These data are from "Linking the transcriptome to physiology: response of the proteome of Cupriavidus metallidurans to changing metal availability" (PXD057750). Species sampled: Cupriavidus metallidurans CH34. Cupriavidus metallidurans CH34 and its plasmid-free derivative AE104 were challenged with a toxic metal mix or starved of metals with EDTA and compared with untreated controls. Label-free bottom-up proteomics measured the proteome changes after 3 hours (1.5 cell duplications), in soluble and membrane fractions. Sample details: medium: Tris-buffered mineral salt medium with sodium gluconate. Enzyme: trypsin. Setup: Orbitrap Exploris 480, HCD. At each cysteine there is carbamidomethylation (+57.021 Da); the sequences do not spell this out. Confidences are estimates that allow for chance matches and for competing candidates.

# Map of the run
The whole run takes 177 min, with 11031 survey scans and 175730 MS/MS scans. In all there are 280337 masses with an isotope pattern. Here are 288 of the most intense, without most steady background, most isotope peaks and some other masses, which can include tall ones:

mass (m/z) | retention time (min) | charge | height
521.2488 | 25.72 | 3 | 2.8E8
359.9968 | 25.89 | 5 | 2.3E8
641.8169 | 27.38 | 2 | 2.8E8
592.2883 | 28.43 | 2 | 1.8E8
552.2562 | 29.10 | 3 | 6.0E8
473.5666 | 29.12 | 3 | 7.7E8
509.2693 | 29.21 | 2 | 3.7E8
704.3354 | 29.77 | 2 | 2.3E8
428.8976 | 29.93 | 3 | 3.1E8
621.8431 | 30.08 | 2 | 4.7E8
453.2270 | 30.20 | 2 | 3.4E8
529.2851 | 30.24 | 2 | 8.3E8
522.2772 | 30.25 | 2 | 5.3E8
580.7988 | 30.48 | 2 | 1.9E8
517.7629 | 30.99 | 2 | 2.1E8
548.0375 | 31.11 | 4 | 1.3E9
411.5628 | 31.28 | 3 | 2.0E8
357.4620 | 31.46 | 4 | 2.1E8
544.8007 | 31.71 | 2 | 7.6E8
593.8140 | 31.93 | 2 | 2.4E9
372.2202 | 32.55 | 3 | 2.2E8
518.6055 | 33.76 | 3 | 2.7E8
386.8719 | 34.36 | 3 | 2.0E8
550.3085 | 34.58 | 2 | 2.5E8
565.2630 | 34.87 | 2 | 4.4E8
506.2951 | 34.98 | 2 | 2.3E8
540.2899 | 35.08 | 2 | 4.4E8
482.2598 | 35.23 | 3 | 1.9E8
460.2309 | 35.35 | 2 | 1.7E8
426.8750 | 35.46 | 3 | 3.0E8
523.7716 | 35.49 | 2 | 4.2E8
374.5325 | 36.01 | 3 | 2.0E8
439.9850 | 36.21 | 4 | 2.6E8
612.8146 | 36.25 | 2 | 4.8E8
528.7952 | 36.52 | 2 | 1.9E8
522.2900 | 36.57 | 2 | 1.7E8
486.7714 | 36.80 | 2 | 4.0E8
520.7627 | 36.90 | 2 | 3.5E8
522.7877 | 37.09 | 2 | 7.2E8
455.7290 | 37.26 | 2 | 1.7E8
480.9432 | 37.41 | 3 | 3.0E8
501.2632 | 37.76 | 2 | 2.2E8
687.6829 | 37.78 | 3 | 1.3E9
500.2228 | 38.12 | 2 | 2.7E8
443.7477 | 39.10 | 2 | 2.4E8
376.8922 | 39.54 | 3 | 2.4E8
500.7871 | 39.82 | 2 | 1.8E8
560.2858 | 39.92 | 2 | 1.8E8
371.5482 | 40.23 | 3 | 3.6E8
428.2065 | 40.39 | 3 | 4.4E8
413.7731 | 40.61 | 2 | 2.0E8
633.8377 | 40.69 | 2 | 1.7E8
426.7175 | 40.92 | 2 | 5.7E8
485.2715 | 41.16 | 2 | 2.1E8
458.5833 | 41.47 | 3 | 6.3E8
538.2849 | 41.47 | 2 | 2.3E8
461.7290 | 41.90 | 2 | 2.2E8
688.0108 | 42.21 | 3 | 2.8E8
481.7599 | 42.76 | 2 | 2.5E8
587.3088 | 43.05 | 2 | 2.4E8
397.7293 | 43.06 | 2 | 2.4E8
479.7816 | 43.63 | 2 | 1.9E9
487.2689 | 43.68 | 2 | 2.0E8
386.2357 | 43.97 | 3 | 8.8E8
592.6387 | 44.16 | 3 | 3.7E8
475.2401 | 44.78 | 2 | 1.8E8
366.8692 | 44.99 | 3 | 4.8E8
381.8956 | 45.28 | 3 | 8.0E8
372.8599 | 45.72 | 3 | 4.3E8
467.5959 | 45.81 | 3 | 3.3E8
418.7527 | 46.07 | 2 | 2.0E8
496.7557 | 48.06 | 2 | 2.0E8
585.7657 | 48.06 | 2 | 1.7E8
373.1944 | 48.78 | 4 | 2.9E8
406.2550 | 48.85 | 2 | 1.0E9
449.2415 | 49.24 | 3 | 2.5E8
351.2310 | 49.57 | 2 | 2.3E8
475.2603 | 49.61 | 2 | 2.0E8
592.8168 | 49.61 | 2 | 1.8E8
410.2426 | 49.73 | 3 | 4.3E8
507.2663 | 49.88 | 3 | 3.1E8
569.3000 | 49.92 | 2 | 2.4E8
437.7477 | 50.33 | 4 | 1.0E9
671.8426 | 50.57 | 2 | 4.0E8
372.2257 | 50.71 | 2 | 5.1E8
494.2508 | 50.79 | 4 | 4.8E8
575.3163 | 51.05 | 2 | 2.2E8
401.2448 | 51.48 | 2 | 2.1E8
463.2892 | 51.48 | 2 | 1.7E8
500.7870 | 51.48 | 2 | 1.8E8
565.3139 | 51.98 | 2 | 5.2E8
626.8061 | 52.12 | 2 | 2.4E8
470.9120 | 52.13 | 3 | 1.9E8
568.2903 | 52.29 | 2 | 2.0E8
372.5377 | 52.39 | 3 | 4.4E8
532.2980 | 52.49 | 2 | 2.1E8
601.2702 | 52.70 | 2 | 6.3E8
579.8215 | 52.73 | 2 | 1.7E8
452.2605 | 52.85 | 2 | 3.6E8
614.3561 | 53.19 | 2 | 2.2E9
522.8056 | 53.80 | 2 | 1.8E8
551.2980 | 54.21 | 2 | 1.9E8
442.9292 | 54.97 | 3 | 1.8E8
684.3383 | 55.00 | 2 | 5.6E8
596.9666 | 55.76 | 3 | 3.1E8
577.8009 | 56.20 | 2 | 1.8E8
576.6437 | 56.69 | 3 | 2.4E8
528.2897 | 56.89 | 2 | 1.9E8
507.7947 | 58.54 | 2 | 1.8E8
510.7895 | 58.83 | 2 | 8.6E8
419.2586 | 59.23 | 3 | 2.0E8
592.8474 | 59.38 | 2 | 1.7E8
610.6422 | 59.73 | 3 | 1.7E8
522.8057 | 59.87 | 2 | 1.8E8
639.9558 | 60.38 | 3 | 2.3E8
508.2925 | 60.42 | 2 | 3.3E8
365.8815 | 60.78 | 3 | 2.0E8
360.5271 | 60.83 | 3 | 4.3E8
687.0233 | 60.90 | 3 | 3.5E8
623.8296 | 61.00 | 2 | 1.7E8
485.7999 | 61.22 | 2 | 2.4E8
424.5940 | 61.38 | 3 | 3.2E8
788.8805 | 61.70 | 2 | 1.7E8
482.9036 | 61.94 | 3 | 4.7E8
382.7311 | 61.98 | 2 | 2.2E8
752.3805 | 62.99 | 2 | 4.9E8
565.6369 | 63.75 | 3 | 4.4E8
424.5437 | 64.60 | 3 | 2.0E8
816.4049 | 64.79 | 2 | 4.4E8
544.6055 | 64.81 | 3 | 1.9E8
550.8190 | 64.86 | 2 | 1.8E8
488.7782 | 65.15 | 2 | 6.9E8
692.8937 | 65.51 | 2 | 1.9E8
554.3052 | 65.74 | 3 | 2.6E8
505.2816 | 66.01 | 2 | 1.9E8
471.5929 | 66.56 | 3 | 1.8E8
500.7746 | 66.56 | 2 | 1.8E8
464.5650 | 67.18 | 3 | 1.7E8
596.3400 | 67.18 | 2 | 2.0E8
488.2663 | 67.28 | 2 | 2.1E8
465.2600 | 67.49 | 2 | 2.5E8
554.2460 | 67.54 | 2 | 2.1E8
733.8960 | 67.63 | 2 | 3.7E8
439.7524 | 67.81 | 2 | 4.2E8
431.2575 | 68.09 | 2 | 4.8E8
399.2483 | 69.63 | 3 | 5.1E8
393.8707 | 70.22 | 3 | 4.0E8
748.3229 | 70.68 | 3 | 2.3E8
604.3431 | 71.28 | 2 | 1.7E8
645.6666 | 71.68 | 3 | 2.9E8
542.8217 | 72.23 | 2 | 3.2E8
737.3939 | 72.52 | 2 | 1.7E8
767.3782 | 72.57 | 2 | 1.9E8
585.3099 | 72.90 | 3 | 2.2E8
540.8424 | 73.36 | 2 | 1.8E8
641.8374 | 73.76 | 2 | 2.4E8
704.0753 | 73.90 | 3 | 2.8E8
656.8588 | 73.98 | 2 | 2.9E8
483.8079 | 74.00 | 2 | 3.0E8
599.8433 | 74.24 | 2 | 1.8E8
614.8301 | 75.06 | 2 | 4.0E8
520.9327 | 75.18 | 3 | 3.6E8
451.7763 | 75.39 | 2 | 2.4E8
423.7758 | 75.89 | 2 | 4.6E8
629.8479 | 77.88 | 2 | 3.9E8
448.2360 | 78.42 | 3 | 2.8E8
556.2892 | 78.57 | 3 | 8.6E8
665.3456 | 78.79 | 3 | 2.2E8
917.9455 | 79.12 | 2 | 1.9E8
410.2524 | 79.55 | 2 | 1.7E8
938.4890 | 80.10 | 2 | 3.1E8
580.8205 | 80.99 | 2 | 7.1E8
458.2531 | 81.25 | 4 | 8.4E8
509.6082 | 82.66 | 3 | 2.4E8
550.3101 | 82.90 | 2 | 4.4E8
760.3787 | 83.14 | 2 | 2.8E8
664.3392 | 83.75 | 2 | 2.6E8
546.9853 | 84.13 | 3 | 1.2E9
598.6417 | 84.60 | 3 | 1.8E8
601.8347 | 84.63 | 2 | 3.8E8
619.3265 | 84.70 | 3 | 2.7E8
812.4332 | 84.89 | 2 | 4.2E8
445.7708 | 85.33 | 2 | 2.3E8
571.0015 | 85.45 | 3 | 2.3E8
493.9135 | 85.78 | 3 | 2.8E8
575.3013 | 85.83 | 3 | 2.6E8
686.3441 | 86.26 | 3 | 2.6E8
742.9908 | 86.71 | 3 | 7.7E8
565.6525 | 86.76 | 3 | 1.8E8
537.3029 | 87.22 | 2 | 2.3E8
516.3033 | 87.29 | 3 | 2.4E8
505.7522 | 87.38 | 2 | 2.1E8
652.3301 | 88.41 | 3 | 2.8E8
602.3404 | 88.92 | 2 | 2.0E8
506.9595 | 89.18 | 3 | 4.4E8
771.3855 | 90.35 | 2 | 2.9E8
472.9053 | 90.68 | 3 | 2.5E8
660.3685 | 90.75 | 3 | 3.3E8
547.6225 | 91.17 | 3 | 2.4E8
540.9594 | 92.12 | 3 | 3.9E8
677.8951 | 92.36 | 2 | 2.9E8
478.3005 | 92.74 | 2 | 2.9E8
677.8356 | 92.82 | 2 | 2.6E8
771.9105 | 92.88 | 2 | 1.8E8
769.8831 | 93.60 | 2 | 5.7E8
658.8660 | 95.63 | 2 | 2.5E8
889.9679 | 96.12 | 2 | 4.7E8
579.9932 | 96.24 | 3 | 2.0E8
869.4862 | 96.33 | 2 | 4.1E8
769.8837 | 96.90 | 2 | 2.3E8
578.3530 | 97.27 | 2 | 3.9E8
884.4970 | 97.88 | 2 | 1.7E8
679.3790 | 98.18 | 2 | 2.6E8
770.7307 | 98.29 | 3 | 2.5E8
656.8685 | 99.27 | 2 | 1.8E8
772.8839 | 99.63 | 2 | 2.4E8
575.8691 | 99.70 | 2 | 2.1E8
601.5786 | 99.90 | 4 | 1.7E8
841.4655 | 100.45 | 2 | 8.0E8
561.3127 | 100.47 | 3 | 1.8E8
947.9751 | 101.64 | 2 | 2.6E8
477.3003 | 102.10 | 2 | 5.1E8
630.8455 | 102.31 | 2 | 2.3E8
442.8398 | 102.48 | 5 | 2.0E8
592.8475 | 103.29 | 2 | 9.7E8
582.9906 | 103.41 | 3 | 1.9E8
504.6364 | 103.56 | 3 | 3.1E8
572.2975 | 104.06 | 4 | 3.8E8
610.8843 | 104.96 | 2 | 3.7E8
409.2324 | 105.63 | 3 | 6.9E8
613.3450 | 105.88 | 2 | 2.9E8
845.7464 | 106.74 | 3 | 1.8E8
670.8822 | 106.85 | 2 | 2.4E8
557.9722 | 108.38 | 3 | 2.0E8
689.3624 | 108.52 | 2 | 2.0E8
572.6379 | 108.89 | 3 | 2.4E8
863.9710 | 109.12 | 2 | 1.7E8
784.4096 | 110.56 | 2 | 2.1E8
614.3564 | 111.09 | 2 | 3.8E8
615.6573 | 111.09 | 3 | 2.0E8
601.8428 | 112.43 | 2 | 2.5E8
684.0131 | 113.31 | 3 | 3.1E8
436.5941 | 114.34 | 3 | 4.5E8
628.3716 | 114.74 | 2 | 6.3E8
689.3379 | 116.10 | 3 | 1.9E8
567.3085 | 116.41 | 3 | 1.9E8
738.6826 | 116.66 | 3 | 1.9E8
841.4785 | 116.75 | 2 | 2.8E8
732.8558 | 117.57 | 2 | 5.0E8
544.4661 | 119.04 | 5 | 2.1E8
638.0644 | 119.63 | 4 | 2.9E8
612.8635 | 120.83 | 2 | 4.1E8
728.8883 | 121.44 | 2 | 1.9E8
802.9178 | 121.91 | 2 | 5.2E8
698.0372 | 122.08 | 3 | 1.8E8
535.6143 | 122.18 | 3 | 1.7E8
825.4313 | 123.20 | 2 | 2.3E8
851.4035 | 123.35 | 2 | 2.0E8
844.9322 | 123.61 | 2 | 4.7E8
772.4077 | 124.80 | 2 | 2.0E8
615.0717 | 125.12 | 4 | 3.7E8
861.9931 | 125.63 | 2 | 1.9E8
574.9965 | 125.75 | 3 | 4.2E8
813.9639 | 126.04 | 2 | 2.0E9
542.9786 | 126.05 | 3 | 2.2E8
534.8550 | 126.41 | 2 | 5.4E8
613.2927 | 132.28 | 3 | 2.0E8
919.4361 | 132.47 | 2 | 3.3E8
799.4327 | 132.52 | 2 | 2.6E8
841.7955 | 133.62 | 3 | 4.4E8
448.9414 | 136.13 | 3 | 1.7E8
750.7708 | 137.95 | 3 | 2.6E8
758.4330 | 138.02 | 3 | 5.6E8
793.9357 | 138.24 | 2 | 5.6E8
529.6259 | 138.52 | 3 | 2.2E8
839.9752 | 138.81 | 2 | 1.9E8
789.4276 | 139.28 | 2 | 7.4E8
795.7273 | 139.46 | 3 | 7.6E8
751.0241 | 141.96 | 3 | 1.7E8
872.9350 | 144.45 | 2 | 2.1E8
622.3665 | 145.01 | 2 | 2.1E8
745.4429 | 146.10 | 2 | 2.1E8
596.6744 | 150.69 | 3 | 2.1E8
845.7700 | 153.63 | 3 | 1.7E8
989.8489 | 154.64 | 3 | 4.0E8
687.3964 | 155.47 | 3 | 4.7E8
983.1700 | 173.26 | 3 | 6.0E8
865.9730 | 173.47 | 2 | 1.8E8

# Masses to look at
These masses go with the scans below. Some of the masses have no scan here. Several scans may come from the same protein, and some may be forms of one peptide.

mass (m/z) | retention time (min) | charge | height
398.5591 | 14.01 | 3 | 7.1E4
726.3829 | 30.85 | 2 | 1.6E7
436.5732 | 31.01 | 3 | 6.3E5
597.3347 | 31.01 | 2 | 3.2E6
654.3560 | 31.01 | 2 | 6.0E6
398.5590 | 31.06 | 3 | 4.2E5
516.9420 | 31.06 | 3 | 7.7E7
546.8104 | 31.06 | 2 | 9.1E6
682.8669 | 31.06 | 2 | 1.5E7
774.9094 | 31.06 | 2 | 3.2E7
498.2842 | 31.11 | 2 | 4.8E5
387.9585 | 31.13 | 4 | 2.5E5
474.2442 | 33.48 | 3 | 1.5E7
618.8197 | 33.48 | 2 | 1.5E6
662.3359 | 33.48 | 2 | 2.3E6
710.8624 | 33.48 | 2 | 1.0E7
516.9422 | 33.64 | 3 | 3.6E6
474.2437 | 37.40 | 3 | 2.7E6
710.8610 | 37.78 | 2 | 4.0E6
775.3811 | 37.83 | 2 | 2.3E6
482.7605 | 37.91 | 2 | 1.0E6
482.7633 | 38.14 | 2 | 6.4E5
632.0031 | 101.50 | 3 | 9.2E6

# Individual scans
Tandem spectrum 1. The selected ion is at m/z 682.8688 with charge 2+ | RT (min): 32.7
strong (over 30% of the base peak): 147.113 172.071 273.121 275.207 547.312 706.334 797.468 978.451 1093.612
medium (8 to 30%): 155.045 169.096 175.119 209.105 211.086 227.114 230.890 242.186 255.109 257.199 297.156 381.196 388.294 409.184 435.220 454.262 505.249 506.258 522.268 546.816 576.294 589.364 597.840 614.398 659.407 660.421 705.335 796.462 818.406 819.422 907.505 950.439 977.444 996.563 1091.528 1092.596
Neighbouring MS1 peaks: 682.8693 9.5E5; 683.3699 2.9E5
Candidate: GNTPAQHAAEIKK
Confidence in the match: 99%
Fragment annotation:
ion	m/z
y1	147.113
b2-NH3	155.045
int PA	169.096
b2	172.071
int HA	209.105
int IK	242.186
b3-H2O	255.109
b3	273.121
y2	275.207
int PAQ	297.156
y3	388.294
int HAAE	409.184
y8-NH3++	454.262
int PAQHA	505.249
y10++	546.816
y6	659.407
b7	706.334
y7	796.462
y8-NH3	907.505
b10	977.444
y10	1092.596

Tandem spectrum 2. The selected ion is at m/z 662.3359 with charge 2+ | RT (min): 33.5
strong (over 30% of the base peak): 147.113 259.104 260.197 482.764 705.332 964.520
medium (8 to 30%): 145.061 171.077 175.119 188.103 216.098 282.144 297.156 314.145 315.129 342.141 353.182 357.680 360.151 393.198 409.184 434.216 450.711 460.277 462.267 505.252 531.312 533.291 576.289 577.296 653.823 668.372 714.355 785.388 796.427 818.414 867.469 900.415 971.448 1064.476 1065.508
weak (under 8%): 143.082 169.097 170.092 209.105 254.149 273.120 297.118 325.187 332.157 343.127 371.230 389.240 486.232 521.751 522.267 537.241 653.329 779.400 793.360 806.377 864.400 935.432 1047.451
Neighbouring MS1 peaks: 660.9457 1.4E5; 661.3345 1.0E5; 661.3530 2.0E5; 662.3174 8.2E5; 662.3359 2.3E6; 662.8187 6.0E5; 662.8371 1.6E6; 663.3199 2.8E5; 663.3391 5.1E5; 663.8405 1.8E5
Candidate: SGNTPAQHAAEIK
Confidence in the match: 99%
Fragment annotation:
ion	m/z
int AA	143.082
b2	145.061
y1	147.113
int PA	169.097
int NT-CO	188.103
int HA	209.105
int NT	216.098
b3	259.104
y2	260.197
int GNT	273.120
int PAQ	297.156
a4	332.157
b4-H2O	342.141
b4-NH3	343.127
b4	360.151
y3-H2O	371.230
y3	389.240
int HAAE	409.184
int PAQH	434.216
y4	460.277
y9++	482.764
int PAQHA	505.252
y5	531.312
y10++	533.291
int PAQHAA	576.289
precursor-H2O++	653.329
precursor-NH3++	653.823
y6	668.372
y7-NH3	779.400
b8	793.360
y7	796.427
b9	864.400
y8	867.469
b10	935.432
y9	964.520
b11-NH3	1047.451
b11	1064.476

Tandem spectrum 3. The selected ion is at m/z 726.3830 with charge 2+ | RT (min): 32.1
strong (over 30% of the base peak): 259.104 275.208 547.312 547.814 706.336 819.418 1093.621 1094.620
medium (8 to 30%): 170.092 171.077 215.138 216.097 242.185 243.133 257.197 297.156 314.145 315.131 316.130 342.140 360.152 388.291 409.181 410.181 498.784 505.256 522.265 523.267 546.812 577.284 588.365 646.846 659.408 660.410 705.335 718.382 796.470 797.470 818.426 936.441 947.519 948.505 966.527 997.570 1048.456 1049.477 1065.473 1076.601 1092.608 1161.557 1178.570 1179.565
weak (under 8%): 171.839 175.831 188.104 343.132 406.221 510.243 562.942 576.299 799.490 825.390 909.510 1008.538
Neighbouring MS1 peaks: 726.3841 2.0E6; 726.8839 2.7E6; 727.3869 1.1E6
Compared with scan 1, the neutral mass is about 87.03 Da heavier. The peaks in common include that scan's y2, y3, y6, y7, y10 and y10++. Shifted by that mass: scan 1's b2 to 259.104 (b3 here), b3 to 360.152 (b4 here).
Candidate: SGNTPAQHAAEIKK
Confidence in the match: 99%
Fragment annotation:
ion	m/z
y2-H2O	257.197
b3	259.104
y2	275.208
b4-H2O	342.140
b4	360.152
y3	388.291
y10++	546.812
y6	659.408
y7	796.470
y10	1092.608

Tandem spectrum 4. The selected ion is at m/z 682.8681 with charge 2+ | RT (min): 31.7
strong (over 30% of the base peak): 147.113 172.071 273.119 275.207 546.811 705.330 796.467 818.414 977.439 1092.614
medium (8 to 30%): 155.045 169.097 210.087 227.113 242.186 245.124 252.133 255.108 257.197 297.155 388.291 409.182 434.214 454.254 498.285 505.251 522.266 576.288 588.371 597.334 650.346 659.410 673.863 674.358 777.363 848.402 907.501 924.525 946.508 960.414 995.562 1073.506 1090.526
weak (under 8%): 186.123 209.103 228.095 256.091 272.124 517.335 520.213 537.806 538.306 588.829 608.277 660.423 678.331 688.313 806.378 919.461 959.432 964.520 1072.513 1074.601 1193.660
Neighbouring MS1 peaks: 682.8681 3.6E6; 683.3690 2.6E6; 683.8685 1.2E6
Same precursor as scan 1. Recurring here: that scan's b10, y1, y2, y3, y6, y7, y10 and y10++.
Candidate: GNTPAQHAAEIKK
Confidence in the match: 99%
Fragment annotation:
ion	m/z
y1	147.113
b2-NH3	155.045
int PA	169.097
b2	172.071
int HA	209.103
int IK	242.186
a3	245.124
b3-H2O	255.108
b3-NH3	256.091
y2-H2O	257.197
int AAE	272.124
b3	273.119
y2	275.207
int PAQ	297.155
y3	388.291
int HAAE	409.182
int PAQH	434.214
y8-NH3++	454.254
y9++	498.285
int PAQHA	505.251
y4	517.335
y10-H2O++	537.806
y10-H2O++ M+1	538.306
y10++	546.811
int PAQHAA	576.288
y5	588.371
y11++	597.334
y6	659.410
precursor-H2O++	673.863
precursor-NH3++	674.358
b7-H2O	688.313
b8	777.363
y7	796.467
b9	848.402
y8-NH3	907.501
y8	924.525
b10-H2O	959.432
b10-NH3	960.414
b10	977.439
y9	995.562
b11-H2O	1072.513
b11-NH3	1073.506
y10-H2O	1074.601
b11	1090.526
y10	1092.614
y11	1193.660

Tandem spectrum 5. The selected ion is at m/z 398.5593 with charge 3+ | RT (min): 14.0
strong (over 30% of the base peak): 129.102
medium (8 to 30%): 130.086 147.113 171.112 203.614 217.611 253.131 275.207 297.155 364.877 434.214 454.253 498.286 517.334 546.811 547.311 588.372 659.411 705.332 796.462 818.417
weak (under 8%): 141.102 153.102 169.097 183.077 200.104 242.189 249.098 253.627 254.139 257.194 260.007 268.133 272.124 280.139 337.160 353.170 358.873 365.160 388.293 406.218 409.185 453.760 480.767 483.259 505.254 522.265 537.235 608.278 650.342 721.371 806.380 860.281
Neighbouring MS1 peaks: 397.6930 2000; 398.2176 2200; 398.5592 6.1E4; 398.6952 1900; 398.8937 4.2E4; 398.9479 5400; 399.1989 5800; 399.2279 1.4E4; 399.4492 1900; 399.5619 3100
Against scan 4, the neutral mass is about 171.07 Da lighter. Shared peaks include that scan's y2, y3, y4, y5, y6, y7, y9++ and y10++. Moved by the same mass: scan 4's b10 to 806.380 (b8 here).
Candidate: TPAQHAAEIKK
Confidence in the match: 99%
Fragment annotation:
ion	m/z
y1-H2O	129.102
y1-NH3	130.086
y1	147.113
a2	171.112
b5++	268.133
int AAE	272.124
y2	275.207
int HAA	280.139
int PAQ	297.155
int AQH	337.160
y10+++	364.877
y3	388.293
int HAAE	409.185
int PAQH	434.214
y8-H2O++	453.760
y8-NH3++	454.253
y9++	498.286
int PAQHA	505.254
y4	517.334
y10++	546.811
y5	588.372
y6	659.411
y7	796.462
b8	806.380

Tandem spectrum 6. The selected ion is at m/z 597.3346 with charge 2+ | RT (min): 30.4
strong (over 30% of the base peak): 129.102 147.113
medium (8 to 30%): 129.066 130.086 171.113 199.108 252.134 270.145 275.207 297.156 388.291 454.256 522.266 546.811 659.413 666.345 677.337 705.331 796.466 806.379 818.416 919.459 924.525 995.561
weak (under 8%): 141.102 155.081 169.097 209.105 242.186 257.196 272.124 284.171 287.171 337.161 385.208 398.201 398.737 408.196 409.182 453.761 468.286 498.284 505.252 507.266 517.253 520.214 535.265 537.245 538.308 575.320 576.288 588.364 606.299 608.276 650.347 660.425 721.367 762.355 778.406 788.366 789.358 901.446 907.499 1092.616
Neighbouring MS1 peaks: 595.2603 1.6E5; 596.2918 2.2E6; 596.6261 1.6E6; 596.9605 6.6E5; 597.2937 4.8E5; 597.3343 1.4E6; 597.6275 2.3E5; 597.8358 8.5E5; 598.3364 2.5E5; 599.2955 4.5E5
Same neutral mass as scan 5, in a different charge state, but 16 min later. Shared peaks include that scan's b8, y1, y2, y3, y6, y7, y9++ and y10++.
Candidate: TPAQHAAEIKK
Confidence in the match: 99%
Fragment annotation:
ion	m/z
y1-H2O	129.102
y1-NH3	130.086
int PA-CO	141.102
y1	147.113
int PA	169.097
a2	171.113
b2	199.108
int HA	209.105
int IK	242.186
b3-H2O	252.134
y2-H2O	257.196
b3	270.145
int AAE	272.124
y2	275.207
int PAQ	297.156
int AQH	337.161
int AAEI	385.208
y3	388.291
b4	398.201
y7++	398.737
int AQHA	408.196
int HAAE	409.182
y8-H2O++	453.761
y8-NH3++	454.256
y9++	498.284
int PAQHA	505.252
a5	507.266
b5-H2O	517.253
b5	535.265
y10++	546.811
int PAQHAA	576.288
b6	606.299
y6	659.413
b7	677.337
b8-H2O	788.366
b8-NH3	789.358
y7	796.466
b8	806.379
b9-H2O	901.446
y8-NH3	907.499
b9	919.459
y8	924.525
y9	995.561
y10	1092.616

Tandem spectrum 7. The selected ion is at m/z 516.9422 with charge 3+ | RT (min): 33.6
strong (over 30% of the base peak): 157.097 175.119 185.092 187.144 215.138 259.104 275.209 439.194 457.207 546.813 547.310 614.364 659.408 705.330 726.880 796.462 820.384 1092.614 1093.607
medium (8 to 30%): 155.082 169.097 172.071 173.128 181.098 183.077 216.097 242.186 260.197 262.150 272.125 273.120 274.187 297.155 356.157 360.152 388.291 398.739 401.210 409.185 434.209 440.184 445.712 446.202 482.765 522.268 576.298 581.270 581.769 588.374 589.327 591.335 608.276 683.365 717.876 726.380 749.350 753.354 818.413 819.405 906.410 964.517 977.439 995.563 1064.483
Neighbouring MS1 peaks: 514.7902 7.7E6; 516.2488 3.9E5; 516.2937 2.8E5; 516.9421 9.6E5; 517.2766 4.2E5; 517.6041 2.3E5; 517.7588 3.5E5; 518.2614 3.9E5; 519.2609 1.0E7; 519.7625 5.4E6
Compared with scan 3, the neutral mass is about 97.05 Da heavier. The peaks in common include that scan's y2, y3, y6, y7, y10 and y10++. Shifted by that mass: that scan's b3 to 356.157 (b4 here), b4 to 457.207 (b5 here).
Candidate: PSGNTPAQHAAEIKK
Confidence in the match: 99%
Fragment annotation:
ion	m/z
a2	157.097
b2	185.092
int SGN	259.104
int AAE	272.125
int GNT	273.120
y2	275.209
int PAQ	297.155
b4	356.157
int SGNT	360.152
y3	388.291
y7++	398.739
int HAAE	409.185
b5-H2O	439.194
b5-NH3	440.184
b9++	445.712
b5	457.207
y10++	546.813
y10++ M+1	547.310
b12++	581.270
b12++ M+1	581.769
y5	588.374
b7-NH3	608.276
y6	659.408
y14-NH3++	717.876
y14++	726.380
y14++ M+1	726.880
b8	753.354
y7	796.462
y9	995.563
y10	1092.614

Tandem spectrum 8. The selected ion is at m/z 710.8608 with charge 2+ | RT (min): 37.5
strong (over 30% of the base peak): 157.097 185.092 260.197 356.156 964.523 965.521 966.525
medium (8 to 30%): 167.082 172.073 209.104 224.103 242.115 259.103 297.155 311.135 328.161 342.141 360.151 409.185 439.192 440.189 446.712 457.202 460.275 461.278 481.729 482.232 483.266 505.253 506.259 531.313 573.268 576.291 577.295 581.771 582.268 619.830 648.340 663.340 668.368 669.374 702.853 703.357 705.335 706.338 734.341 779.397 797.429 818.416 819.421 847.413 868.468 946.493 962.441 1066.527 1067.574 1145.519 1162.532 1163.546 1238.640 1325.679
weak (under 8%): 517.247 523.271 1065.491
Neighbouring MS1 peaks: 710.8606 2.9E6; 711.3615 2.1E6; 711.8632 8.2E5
Relative to scan 2, this peptide measures about 97.05 Da heavier. Recurring here: that scan's y2, y4, y5, y6 and y9. Moved by the same mass: that scan's b2 to 242.115 (b3 here), b3 to 356.156 (b4 here), b4 to 457.202 (b5 here).
Candidate: PSGNTPAQHAAEIK
Confidence in the match: 99%
Fragment annotation:
ion	m/z
a2	157.097
b2-H2O	167.082
b2	185.092
b3-H2O	224.103
b3	242.115
int SGN	259.103
y2	260.197
int PAQ	297.155
a4	328.161
b4	356.156
int SGNT	360.151
int HAAE	409.185
b5-H2O	439.192
b5	457.202
y4	460.275
int PAQHA	505.253
y5	531.313
int PAQHAA	576.291
y6	668.368
y7-NH3	779.397
y9	964.523

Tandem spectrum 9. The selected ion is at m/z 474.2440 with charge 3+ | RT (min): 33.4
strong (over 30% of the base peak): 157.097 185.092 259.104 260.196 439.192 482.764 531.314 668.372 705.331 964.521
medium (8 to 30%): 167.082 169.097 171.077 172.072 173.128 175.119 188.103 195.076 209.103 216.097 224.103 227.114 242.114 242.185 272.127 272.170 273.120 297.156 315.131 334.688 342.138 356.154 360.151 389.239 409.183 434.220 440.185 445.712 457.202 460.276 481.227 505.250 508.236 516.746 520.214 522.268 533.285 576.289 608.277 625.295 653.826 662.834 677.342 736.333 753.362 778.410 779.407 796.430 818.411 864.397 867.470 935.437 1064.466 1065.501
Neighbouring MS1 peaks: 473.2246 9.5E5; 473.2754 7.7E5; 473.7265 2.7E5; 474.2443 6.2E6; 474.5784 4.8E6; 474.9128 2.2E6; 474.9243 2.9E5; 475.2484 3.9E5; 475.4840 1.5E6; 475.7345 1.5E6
Same neutral mass as scan 8, in a different charge state, but 4 min earlier. Shared peaks include scan 8's b3, b4, b5, y2, y4, y5, y6 and y9.
Candidate: PSGNTPAQHAAEIK
Confidence in the match: 99%
Fragment annotation:
ion	m/z
a2	157.097
b2-H2O	167.082
int PA	169.097
int GN	172.072
b2	185.092
int NT-CO	188.103
int HA	209.103
int NT	216.097
b3-H2O	224.103
b3	242.114
y2-H2O	242.185
int SGN	259.104
y2	260.196
int GNT	273.120
int PAQ	297.156
y6++	334.688
b4	356.154
int SGNT	360.151
y3	389.239
int HAAE	409.183
b5-H2O	439.192
b9++	445.712
b5	457.202
y4	460.276
b10++	481.227
y9++	482.764
int PAQHA	505.250
b11-NH3++	508.236
b11++	516.746
y5	531.314
y10++	533.285
int PAQHAA	576.289
b7	625.295
y13-NH3++	653.826
y6	668.372
b8-NH3	736.333
y7-NH3	779.407
y7	796.430
y8	867.470
y9	964.521

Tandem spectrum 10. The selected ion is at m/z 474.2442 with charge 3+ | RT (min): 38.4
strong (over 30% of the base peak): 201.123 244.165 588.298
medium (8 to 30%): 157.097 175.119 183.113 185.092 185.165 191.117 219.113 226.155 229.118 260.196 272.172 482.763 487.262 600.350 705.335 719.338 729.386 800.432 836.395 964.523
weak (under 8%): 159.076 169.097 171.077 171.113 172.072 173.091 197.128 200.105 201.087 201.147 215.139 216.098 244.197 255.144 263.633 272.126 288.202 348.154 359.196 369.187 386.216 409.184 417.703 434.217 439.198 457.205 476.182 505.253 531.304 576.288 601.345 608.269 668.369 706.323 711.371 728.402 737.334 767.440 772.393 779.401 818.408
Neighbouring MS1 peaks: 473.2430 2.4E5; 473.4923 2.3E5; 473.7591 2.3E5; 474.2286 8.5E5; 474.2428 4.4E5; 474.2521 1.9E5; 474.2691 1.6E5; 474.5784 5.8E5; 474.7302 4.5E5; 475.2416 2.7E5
Same precursor as scan 9, but 5 min later. Shared peaks include scan 9's b2, b5, y2, y5, y6, y9 and y9++.
Candidate: PSGNTPAQHAAEIK
Confidence in the match: 75%
Close rivals: something unlisted (25%)
Fragment annotation:
ion	m/z
a2	157.097
b2	185.092
y2	260.196
b5-H2O	439.198
b5	457.205
y9++	482.763
y5	531.304
b7-NH3	608.269
y6	668.369
y7-NH3	779.401
y9	964.523

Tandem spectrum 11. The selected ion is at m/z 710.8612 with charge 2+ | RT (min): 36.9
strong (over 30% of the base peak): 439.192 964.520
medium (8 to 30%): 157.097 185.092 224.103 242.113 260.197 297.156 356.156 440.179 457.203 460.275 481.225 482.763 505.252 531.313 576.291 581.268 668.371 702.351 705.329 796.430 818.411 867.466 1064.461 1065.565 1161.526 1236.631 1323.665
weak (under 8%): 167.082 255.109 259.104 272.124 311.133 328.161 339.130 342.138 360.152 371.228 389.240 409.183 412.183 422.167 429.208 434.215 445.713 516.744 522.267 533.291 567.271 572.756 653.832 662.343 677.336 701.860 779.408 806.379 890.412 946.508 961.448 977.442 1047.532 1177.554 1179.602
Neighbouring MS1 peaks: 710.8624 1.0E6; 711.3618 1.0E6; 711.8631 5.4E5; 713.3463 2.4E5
Same precursor as scan 8. The peaks in common include that scan's b3, b4, b5, y2, y4, y5, y6 and y9.
Candidate: PSGNTPAQHAAEIK
Confidence in the match: 99%
Fragment annotation:
ion	m/z
a2	157.097
b2-H2O	167.082
b2	185.092
b3-H2O	224.103
b3	242.113
int SGN	259.104
y2	260.197
int AAE	272.124
int PAQ	297.156
a4	328.161
b4-NH3	339.130
b4	356.156
int SGNT	360.152
y3-H2O	371.228
y3	389.240
int HAAE	409.183
a5	429.208
int PAQH	434.215
b5-H2O	439.192
b5-NH3	440.179
b9++	445.713
b5	457.203
y4	460.275
b10++	481.225
y9++	482.763
int PAQHA	505.252
b11++	516.744
y5	531.313
y10++	533.291
b12-NH3++	572.756
int PAQHAA	576.291
b12++	581.268
y6	668.371
precursor-H2O++	701.860
precursor-NH3++	702.351
y7-NH3	779.408
y7	796.430
y8	867.466
b9	890.412
y9-H2O	946.508
b10	961.448
y9	964.520
y10	1065.565
b12	1161.526
y11	1179.602
y12	1236.631
y13	1323.665

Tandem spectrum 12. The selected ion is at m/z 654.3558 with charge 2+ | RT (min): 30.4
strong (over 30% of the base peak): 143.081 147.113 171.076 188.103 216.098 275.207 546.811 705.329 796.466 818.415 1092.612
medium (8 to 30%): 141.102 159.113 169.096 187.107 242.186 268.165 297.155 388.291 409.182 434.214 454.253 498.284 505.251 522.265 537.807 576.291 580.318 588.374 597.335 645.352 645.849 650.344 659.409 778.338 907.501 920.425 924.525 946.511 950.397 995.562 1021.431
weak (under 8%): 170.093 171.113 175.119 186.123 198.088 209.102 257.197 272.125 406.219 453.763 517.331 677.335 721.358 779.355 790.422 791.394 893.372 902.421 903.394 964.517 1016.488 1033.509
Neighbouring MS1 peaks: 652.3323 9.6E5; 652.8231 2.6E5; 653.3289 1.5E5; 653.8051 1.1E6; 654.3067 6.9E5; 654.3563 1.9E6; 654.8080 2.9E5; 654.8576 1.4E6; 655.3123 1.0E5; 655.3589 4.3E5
Compared with scan 4, this peptide measures about 57.02 Da lighter. Recurring here: scan 4's y6, y7, y8, y9, y9++, y10, y10++ and y11++. Moved by the same mass: scan 4's b3 to 216.098 (b2 here), b10 to 920.425 (b9 here), b11 to 1033.509 (b10 here).
Candidate: NTPAQHAAEIKK
Confidence in the match: 99%
Fragment annotation:
ion	m/z
int PA-CO	141.102
int AA	143.081
y1	147.113
int PA	169.096
a2	188.103
b2-H2O	198.088
int HA	209.102
b2	216.098
int IK	242.186
y2-H2O	257.197
int AAE	272.125
y2	275.207
int PAQ	297.155
y3	388.291
int HAAE	409.182
int PAQH	434.214
y8-H2O++	453.763
y8-NH3++	454.253
y9++	498.284
int PAQHA	505.251
y4	517.331
y10-H2O++	537.807
y10++	546.811
int PAQHAA	576.291
y5	588.374
y11++	597.335
precursor-H2O++	645.352
precursor-NH3++	645.849
y6	659.409
y7	796.466
b9-NH3	903.394
y8-NH3	907.501
b9	920.425
y8	924.525
y9	995.562
b10-NH3	1016.488
b10	1033.509
y10	1092.612

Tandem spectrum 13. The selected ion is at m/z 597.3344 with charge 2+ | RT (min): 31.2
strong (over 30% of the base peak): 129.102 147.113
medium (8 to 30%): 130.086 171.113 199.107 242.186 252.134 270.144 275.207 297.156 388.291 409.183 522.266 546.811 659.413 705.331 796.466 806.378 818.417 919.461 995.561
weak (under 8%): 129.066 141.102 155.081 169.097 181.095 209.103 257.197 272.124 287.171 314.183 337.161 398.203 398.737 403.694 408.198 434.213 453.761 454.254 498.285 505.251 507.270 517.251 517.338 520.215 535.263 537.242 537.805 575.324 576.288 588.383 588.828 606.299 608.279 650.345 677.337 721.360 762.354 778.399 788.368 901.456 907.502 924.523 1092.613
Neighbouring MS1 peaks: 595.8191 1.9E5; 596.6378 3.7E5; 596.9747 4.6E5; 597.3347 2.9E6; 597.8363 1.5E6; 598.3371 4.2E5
The same precursor as scan 6. Shared peaks include scan 6's y6, y7, y7++, y8, y9, y9++, y10 and y10++.
Candidate: TPAQHAAEIKK
Confidence in the match: 99%
Fragment annotation:
ion	m/z
y1-H2O	129.102
y1-NH3	130.086
int PA-CO	141.102
y1	147.113
int PA	169.097
a2	171.113
b2-H2O	181.095
b2	199.107
int HA	209.103
int IK	242.186
b3-H2O	252.134
y2-H2O	257.197
b3	270.144
int AAE	272.124
y2	275.207
int PAQ	297.156
int AQH	337.161
y3	388.291
b4	398.203
y7++	398.737
b8++	403.694
int AQHA	408.198
int HAAE	409.183
int PAQH	434.213
y8-H2O++	453.761
y8-NH3++	454.254
y9++	498.285
int PAQHA	505.251
a5	507.270
b5-H2O	517.251
y4	517.338
b5	535.263
y10-H2O++	537.805
y10++	546.811
int PAQHAA	576.288
b6	606.299
y6	659.413
b7	677.337
b8-H2O	788.368
y7	796.466
b8	806.378
b9-H2O	901.456
y8-NH3	907.502
b9	919.461
y8	924.523
y9	995.561
y10	1092.613

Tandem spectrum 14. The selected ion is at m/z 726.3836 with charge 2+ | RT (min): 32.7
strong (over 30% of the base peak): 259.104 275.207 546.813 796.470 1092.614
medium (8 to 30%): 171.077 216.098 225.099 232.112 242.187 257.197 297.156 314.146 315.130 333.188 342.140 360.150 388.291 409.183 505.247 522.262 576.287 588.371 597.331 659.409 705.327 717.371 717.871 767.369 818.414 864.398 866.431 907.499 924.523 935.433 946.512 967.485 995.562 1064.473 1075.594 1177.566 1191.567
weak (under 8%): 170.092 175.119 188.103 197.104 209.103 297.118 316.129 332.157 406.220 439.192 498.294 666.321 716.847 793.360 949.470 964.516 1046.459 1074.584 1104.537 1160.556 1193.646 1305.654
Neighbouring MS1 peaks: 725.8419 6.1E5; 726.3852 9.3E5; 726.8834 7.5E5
Same precursor as scan 3. Shared peaks include that scan's b3, b4, y2, y3, y6, y7, y10 and y10++.
Candidate: SGNTPAQHAAEIKK
Confidence in the match: 99%
Fragment annotation:
ion	m/z
int NT-CO	188.103
int HA	209.103
int NT	216.098
int IK	242.187
y2-H2O	257.197
b3	259.104
y2	275.207
int PAQ	297.156
a4	332.157
b4-H2O	342.140
b4	360.150
y3	388.291
int HAAE	409.183
b5-H2O	439.192
y10++	546.813
int PAQHAA	576.287
y5	588.371
y11++	597.331
y6	659.409
precursor-H2O++	717.371
precursor-NH3++	717.871
b8	793.360
y7	796.470
b9	864.398
y8-NH3	907.499
y8	924.523
b10	935.433
y9	995.562
b11-H2O	1046.459
b11	1064.473
y10-NH3	1075.594
y10	1092.614
b12	1177.566
y11	1193.646
b13	1305.654

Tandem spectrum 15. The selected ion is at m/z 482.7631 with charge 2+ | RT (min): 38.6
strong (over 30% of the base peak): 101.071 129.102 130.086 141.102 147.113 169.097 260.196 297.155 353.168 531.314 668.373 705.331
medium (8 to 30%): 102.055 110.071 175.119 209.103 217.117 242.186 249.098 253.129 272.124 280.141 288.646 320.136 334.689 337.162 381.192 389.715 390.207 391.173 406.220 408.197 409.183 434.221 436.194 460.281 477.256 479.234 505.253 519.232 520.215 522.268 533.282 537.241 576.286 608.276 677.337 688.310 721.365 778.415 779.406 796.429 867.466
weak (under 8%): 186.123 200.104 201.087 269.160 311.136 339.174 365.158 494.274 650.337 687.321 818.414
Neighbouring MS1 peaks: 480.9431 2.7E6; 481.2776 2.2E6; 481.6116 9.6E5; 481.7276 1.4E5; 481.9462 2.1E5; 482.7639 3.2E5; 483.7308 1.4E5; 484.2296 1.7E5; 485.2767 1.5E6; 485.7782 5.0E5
Compared with scan 2, the neutral mass is about 359.15 Da lighter. Shared peaks include scan 2's y1, y2, y4, y5, y6, y7 and y8. Shifted by that mass: that scan's b9 to 505.253 (b5 here), b10 to 576.286 (b6 here), b11 to 705.331 (b7 here).
Candidate: PAQHAAEIK
Confidence in the match: 99%
Fragment annotation:
ion	m/z
imm Q	101.071
imm E	102.055
imm H	110.071
y1-H2O	129.102
y1-NH3	130.086
a2	141.102
y1	147.113
b2	169.097
int AQ	200.104
int AE	201.087
int HA	209.103
y2-H2O	242.186
b5++	253.129
y2	260.196
a3	269.160
int AAE	272.124
int HAA	280.141
b6++	288.646
b3	297.155
y6++	334.689
int AQH	337.162
b7++	353.168
y7-H2O++	389.715
y7-NH3++	390.207
int AQHA	408.197
int HAAE	409.183
y4	460.281
a5	477.256
b5	505.253
y5	531.314
b6	576.286
y6	668.373
a7	677.337
b7-H2O	687.321
b7-NH3	688.310
b7	705.331
y7-H2O	778.415
y7-NH3	779.406
y7	796.429
b8	818.414
y8	867.466

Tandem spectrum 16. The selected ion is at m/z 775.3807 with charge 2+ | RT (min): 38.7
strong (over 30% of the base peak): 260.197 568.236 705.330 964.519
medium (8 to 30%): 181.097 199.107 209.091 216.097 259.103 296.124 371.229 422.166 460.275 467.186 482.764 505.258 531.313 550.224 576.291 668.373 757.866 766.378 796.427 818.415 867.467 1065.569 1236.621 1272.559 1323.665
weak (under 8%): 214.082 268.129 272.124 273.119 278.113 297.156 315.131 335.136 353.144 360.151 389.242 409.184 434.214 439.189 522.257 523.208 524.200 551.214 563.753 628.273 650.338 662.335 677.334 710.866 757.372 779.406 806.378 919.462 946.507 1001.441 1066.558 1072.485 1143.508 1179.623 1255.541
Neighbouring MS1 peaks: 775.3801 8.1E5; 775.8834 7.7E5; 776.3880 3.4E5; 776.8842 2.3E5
Against scan 9, the neutral mass is about 129.04 Da heavier. The peaks in common include scan 9's y3, y4, y5, y6, y7, y8, y9 and y9++.
Candidate: EPSGNTPAQHAAEIK
Confidence in the match: 99%
Fragment annotation:
ion	m/z
a2	199.107
b2-H2O	209.091
int NT	216.097
int SGN	259.103
y2	260.197
int AAE	272.124
int GNT	273.119
b3-H2O	296.124
int PAQ	297.156
b4-H2O	353.144
int SGNT	360.151
y3-H2O	371.229
y3	389.242
int HAAE	409.184
int PAQH	434.214
y4	460.275
b5-H2O	467.186
y9++	482.764
y5	531.313
b6-H2O	568.236
int PAQHAA	576.291
y13++	662.335
y6	668.373
y14++	710.866
precursor-H2O++	766.378
y7-NH3	779.406
y7	796.427
y8	867.467
y9-H2O	946.507
y9	964.519
b10-H2O	1001.441
y10	1065.569
b11-H2O	1072.485
b12-H2O	1143.508
y12	1236.621
b13-H2O	1272.559
y13	1323.665

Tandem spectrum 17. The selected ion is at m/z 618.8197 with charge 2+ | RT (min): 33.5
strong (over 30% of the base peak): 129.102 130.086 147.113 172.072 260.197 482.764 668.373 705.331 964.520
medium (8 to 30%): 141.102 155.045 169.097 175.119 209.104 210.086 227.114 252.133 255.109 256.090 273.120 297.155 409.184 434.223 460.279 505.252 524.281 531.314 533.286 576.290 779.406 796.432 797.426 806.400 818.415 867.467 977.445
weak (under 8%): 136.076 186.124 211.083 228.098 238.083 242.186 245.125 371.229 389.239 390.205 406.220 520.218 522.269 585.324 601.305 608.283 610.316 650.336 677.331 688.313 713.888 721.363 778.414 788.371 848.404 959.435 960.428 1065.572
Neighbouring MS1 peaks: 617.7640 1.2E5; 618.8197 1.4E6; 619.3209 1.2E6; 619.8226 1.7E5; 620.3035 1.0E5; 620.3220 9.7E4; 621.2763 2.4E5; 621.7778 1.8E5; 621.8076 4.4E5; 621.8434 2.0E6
Compared with scan 2, this peptide measures about 87.03 Da lighter. The two peak together, so the shorter may have broken off the longer in the ion source. Shared peaks include that scan's y4, y5, y6, y7, y8, y9, y9++ and y10++. Moved by the same mass: that scan's b3 to 172.072 (b2 here), b4 to 273.120 (b3 here), b10 to 848.404 (b9 here), b11 to 977.445 (b10 here).
Candidate: GNTPAQHAAEIK
Confidence in the match: 99%
Fragment annotation:
ion	m/z
y1-H2O	129.102
y1-NH3	130.086
int PA-CO	141.102
y1	147.113
b2-NH3	155.045
int PA	169.097
b2	172.072
int HA	209.104
y2-H2O	242.186
a3	245.125
b3-H2O	255.109
b3-NH3	256.090
y2	260.197
b3	273.120
int PAQ	297.155
y3-H2O	371.229
y3	389.239
y7-NH3++	390.205
int HAAE	409.184
y4	460.279
y9++	482.764
int PAQHA	505.252
y10-H2O++	524.281
y5	531.314
y10++	533.286
int PAQHAA	576.290
y6	668.373
b7-H2O	688.313
y7-H2O	778.414
y7-NH3	779.406
y7	796.432
b9	848.404
y8	867.467
b10-H2O	959.435
y9	964.520
b10	977.445
y10	1065.572

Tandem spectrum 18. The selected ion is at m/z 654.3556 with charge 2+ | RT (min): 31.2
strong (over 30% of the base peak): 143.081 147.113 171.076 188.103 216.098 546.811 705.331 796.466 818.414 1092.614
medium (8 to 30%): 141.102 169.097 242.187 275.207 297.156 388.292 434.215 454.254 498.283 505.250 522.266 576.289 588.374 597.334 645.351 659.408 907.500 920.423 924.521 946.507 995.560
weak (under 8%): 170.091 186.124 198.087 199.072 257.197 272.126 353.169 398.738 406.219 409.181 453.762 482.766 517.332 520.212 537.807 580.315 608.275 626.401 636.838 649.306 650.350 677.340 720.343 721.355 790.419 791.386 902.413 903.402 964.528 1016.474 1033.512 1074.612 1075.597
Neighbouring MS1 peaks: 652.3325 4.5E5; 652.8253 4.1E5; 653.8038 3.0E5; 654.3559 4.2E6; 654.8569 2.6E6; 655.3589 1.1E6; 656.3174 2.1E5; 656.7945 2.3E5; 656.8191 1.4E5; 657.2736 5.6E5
Same precursor as scan 12. Recurring here: that scan's y6, y7, y8, y9, y9++, y10, y10++ and y11++.
Candidate: NTPAQHAAEIKK
Confidence in the match: 99%
Fragment annotation:
ion	m/z
int PA-CO	141.102
int AA	143.081
y1	147.113
int PA	169.097
a2	188.103
b2-H2O	198.087
b2-NH3	199.072
b2	216.098
int IK	242.187
y2-H2O	257.197
int AAE	272.126
y2	275.207
int PAQ	297.156
y3	388.292
y7++	398.738
int HAAE	409.181
int PAQH	434.215
y8-H2O++	453.762
y8-NH3++	454.254
y9++	498.283
int PAQHA	505.250
y4	517.332
y10-H2O++	537.807
y10++	546.811
int PAQHAA	576.289
y5	588.374
y11++	597.334
precursor-H2O++	645.351
b6	649.306
y6	659.408
b7	720.343
b8	791.386
y7	796.466
b9-H2O	902.413
b9-NH3	903.402
y8-NH3	907.500
b9	920.423
y8	924.521
y9	995.560
b10-NH3	1016.474
b10	1033.512
y10-H2O	1074.612
y10-NH3	1075.597
y10	1092.614

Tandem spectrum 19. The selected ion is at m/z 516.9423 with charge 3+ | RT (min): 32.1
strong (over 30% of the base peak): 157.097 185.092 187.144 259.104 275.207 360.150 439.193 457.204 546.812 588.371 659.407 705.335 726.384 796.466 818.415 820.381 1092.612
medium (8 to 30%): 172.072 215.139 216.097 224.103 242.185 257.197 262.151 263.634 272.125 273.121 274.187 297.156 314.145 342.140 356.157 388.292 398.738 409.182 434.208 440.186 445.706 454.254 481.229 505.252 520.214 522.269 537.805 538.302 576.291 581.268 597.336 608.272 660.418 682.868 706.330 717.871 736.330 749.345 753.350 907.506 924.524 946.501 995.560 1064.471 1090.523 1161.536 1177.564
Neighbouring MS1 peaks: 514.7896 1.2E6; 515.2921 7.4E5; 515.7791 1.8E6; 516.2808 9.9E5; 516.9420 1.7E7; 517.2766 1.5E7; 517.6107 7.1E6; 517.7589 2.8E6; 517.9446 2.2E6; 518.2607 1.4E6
The same precursor as scan 7, but 2 min earlier. The peaks in common include scan 7's y5, y6, y7, y7++, y9, y10, y10++ and y14++.
Candidate: PSGNTPAQHAAEIKK
Confidence in the match: 99%
Fragment annotation:
ion	m/z
a2	157.097
int GN	172.072
b2	185.092
int NT	216.097
b3-H2O	224.103
int IK	242.185
y2-H2O	257.197
int SGN	259.104
int AAE	272.125
int GNT	273.121
y2	275.207
int PAQ	297.156
b4	356.157
int SGNT	360.150
y3	388.292
y7++	398.738
int HAAE	409.182
b5-H2O	439.193
b9++	445.706
y8-NH3++	454.254
b5	457.204
b10++	481.229
int PAQHA	505.252
y10-H2O++	537.805
y10-NH3++	538.302
y10++	546.812
int PAQHAA	576.291
b12++	581.268
y5	588.371
y11++	597.336
b7-NH3	608.272
y6	659.407
y13++	682.868
y14-NH3++	717.871
y14++	726.384
b8-NH3	736.330
b8	753.350
y7	796.466
y8-NH3	907.506
y8	924.524
y9	995.560
y10	1092.612
b12	1161.536

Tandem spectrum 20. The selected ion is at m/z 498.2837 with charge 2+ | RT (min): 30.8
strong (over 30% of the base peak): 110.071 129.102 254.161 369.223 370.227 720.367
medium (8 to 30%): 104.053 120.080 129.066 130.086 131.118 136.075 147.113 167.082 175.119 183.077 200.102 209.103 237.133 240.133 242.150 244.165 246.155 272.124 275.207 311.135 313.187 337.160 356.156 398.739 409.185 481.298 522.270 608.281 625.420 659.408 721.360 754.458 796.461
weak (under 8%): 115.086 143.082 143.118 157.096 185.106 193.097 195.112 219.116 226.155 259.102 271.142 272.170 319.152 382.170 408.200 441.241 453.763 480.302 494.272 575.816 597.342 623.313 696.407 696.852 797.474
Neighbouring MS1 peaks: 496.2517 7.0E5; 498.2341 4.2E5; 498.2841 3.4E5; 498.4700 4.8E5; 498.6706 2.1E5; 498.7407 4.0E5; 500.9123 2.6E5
Against scan 13, the neutral mass is about 198.10 Da lighter. Shared peaks include that scan's y1, y2, y6, y7 and y7++. Shifted by that mass: scan 13's b4 to 200.102 (b2 here), b5 to 337.160 (b3 here), b6 to 408.200 (b4 here), b8 to 608.281 (b6 here), b9 to 721.360 (b7 here).
Candidate: AQHAAEIKK
Confidence in the match: 99%
Fragment annotation:
ion	m/z
imm H	110.071
y1-H2O	129.102
y1-NH3	130.086
y1	147.113
b2-NH3	183.077
b2	200.102
int AAE	272.124
y2	275.207
b3-H2O	319.152
b3	337.160
y7++	398.739
b4	408.200
int HAAE	409.185
y8-H2O++	453.763
b6	608.281
y6	659.408
b7	721.360
y7	796.461

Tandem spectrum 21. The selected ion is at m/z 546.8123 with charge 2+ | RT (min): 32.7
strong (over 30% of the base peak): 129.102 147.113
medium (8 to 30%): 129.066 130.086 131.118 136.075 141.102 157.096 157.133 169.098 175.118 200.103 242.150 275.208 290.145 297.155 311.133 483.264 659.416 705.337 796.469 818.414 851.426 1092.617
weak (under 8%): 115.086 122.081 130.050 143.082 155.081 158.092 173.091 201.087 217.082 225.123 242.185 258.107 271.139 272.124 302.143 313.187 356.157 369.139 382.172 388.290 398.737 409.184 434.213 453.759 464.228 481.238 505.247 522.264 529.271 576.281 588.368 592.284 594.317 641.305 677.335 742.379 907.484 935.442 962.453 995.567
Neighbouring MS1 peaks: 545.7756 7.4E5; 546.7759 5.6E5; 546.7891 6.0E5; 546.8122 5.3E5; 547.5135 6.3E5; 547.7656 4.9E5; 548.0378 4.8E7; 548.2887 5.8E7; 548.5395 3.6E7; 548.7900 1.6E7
Relative to scan 20, the neutral mass is about 97.06 Da heavier. The peaks in common include that scan's y1, y2, y6, y7 and y7++. Shifted by that mass: scan 20's b2 to 297.155 (b3 here), b3 to 434.213 (b4 here), b4 to 505.247 (b5 here), b6 to 705.337 (b7 here), b7 to 818.414 (b8 here).
Candidate: PAQHAAEIKK
Confidence in the match: 99%
Fragment annotation:
ion	m/z
y1-H2O	129.102
y1-NH3	130.086
a2	141.102
y1	147.113
b2	169.098
int AAE	272.124
y2	275.208
b3	297.155
y3	388.290
y7++	398.737
int HAAE	409.184
b4	434.213
y8-H2O++	453.759
b5	505.247
b6	576.281
y5	588.368
y6	659.416
a7	677.335
b7	705.337
y7	796.469
b8	818.414
y8-NH3	907.484
y9	995.567
precursor	1092.617

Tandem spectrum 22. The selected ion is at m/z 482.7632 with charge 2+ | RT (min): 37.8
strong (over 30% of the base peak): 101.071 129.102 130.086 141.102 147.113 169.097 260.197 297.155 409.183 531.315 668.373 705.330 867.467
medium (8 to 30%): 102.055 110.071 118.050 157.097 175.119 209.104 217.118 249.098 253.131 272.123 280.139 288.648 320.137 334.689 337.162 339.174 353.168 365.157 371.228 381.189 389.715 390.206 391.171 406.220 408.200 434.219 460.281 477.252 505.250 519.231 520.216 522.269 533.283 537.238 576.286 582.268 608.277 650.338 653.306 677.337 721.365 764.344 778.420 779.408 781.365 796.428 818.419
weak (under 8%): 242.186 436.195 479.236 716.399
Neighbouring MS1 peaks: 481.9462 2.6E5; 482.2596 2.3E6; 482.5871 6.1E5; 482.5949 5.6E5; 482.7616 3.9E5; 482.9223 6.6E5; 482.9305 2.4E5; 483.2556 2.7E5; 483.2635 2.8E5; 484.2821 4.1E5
The same precursor as scan 15. Shared peaks include scan 15's y1, y2, y4, y5, y6, y6++, y7 and y8.
Candidate: PAQHAAEIK
Confidence in the match: 99%
Fragment annotation:
ion	m/z
imm Q	101.071
imm E	102.055
imm H	110.071
y1-H2O	129.102
y1-NH3	130.086
a2	141.102
y1	147.113
b2	169.097
int HA	209.104
y2-H2O	242.186
b5++	253.131
y2	260.197
int AAE	272.123
b6-NH3++	280.139
b6++	288.648
b3	297.155
y6++	334.689
int AQH	337.162
b7++	353.168
y3-H2O	371.228
y7-H2O++	389.715
y7-NH3++	390.206
a4	406.220
int AQHA	408.200
int HAAE	409.183
b4	434.219
y4	460.281
b5	505.250
y5	531.315
b6	576.286
y6	668.373
a7	677.337
b7	705.330
y7-H2O	778.420
y7-NH3	779.408
y7	796.428
b8	818.419
y8	867.467

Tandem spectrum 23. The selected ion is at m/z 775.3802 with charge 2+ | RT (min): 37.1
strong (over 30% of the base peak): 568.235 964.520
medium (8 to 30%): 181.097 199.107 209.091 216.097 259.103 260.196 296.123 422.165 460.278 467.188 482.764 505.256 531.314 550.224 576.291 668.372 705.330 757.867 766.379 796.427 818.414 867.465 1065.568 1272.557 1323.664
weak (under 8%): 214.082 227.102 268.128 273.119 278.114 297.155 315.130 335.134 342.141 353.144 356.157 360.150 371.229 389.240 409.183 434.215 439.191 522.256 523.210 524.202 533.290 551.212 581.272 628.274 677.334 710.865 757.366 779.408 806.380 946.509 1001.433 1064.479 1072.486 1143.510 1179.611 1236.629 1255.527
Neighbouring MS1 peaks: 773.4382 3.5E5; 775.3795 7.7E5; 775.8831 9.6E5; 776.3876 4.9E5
The same precursor as scan 16, but 2 min earlier. The peaks in common include that scan's y7, y8, y9, y9++, y10, y12, y13 and y14++.
Candidate: EPSGNTPAQHAAEIK
Confidence in the match: 99%
Fragment annotation:
ion	m/z
a2	199.107
b2-H2O	209.091
int NT	216.097
b2	227.102
int SGN	259.103
y2	260.196
int GNT	273.119
b3-H2O	296.123
int PAQ	297.155
b4-H2O	353.144
int PSGN	356.157
int SGNT	360.150
y3-H2O	371.229
y3	389.240
int HAAE	409.183
int PAQH	434.215
y4	460.278
b5-H2O	467.188
y9++	482.764
y5	531.314
y10++	533.290
b6-H2O	568.235
int PAQHAA	576.291
b12++	581.272
y6	668.372
y14++	710.865
precursor-H2O++	766.379
y7-NH3	779.408
y7	796.427
y8	867.465
y9-H2O	946.509
y9	964.520
b10-H2O	1001.433
y10	1065.568
b11-H2O	1072.486
b12-H2O	1143.510
y11	1179.611
y12	1236.629
b13-H2O	1272.557
y13	1323.664

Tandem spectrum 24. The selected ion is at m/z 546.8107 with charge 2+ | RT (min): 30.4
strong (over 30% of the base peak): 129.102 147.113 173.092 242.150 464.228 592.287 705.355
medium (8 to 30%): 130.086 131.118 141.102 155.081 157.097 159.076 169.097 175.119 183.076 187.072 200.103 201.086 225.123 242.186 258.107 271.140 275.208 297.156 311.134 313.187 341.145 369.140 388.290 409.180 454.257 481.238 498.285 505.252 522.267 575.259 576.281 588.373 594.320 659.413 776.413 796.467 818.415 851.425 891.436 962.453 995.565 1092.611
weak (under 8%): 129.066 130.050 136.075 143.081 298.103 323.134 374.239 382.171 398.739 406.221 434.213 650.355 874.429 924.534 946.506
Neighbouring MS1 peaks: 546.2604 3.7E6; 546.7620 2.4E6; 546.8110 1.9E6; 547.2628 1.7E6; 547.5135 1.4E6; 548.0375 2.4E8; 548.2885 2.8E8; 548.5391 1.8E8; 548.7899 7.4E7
Same precursor as scan 21, but 2 min earlier. Shared peaks include that scan's y1, y2, y3, y5, y6, y7, y7++ and y9.
Candidate: PAQHAAEIKK
Confidence in the match: 99%
Fragment annotation:
ion	m/z
y1-H2O	129.102
y1-NH3	130.086
a2	141.102
y1	147.113
b2	169.097
y2	275.208
b3	297.156
y3	388.290
y7++	398.739
a4	406.221
int HAAE	409.180
b4	434.213
y8-NH3++	454.257
y9++	498.285
b5	505.252
b6	576.281
y5	588.373
y6	659.413
y7	796.467
b8	818.415
y8	924.534
b9	946.506
y9	995.565
precursor	1092.611

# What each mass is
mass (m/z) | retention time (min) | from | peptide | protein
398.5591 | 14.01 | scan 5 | TPAQHAAEIKK | bug
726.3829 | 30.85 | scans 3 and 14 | SGNTPAQHAAEIKK | bug
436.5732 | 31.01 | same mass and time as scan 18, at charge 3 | NTPAQHAAEIKK | bug
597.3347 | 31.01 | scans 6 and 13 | TPAQHAAEIKK | bug
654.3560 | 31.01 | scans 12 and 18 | NTPAQHAAEIKK | bug
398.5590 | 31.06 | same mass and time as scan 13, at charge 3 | TPAQHAAEIKK | bug
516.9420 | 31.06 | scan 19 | PSGNTPAQHAAEIKK | bug
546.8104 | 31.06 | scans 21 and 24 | PAQHAAEIKK | bug
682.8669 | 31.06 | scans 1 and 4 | GNTPAQHAAEIKK | bug
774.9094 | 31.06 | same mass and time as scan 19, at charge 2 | PSGNTPAQHAAEIKK | bug
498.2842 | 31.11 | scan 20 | AQHAAEIKK | bug
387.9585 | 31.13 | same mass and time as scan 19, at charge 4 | PSGNTPAQHAAEIKK | bug
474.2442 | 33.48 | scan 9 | PSGNTPAQHAAEIK | bug
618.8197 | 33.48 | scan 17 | GNTPAQHAAEIK | bug
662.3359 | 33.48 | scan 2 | SGNTPAQHAAEIK | bug
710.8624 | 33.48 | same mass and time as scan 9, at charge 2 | PSGNTPAQHAAEIK | bug
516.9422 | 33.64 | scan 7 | PSGNTPAQHAAEIKK | bug
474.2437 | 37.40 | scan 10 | PSGNTPAQHAAEIK (uncertain) | bug, if the peptide is right
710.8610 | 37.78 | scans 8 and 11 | PSGNTPAQHAAEIK | bug
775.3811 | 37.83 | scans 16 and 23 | EPSGNTPAQHAAEIK | bug
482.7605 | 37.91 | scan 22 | PAQHAAEIK | bug
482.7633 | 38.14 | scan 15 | PAQHAAEIK | bug
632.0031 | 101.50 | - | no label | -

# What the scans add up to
- Scans 1, 2, 3, 4, 5, 6, 7, 8, 9, 11, 12, 13, 14, 15, 16, 17, 18, 19, 20, 21, 22, 23 and 24: 12 peptides of Extra-cytoplasmic Solute Receptor protein (bug, Q1LR19). These scans cover residues 293-308 of its 326 residues. Scan 10 may belong here too.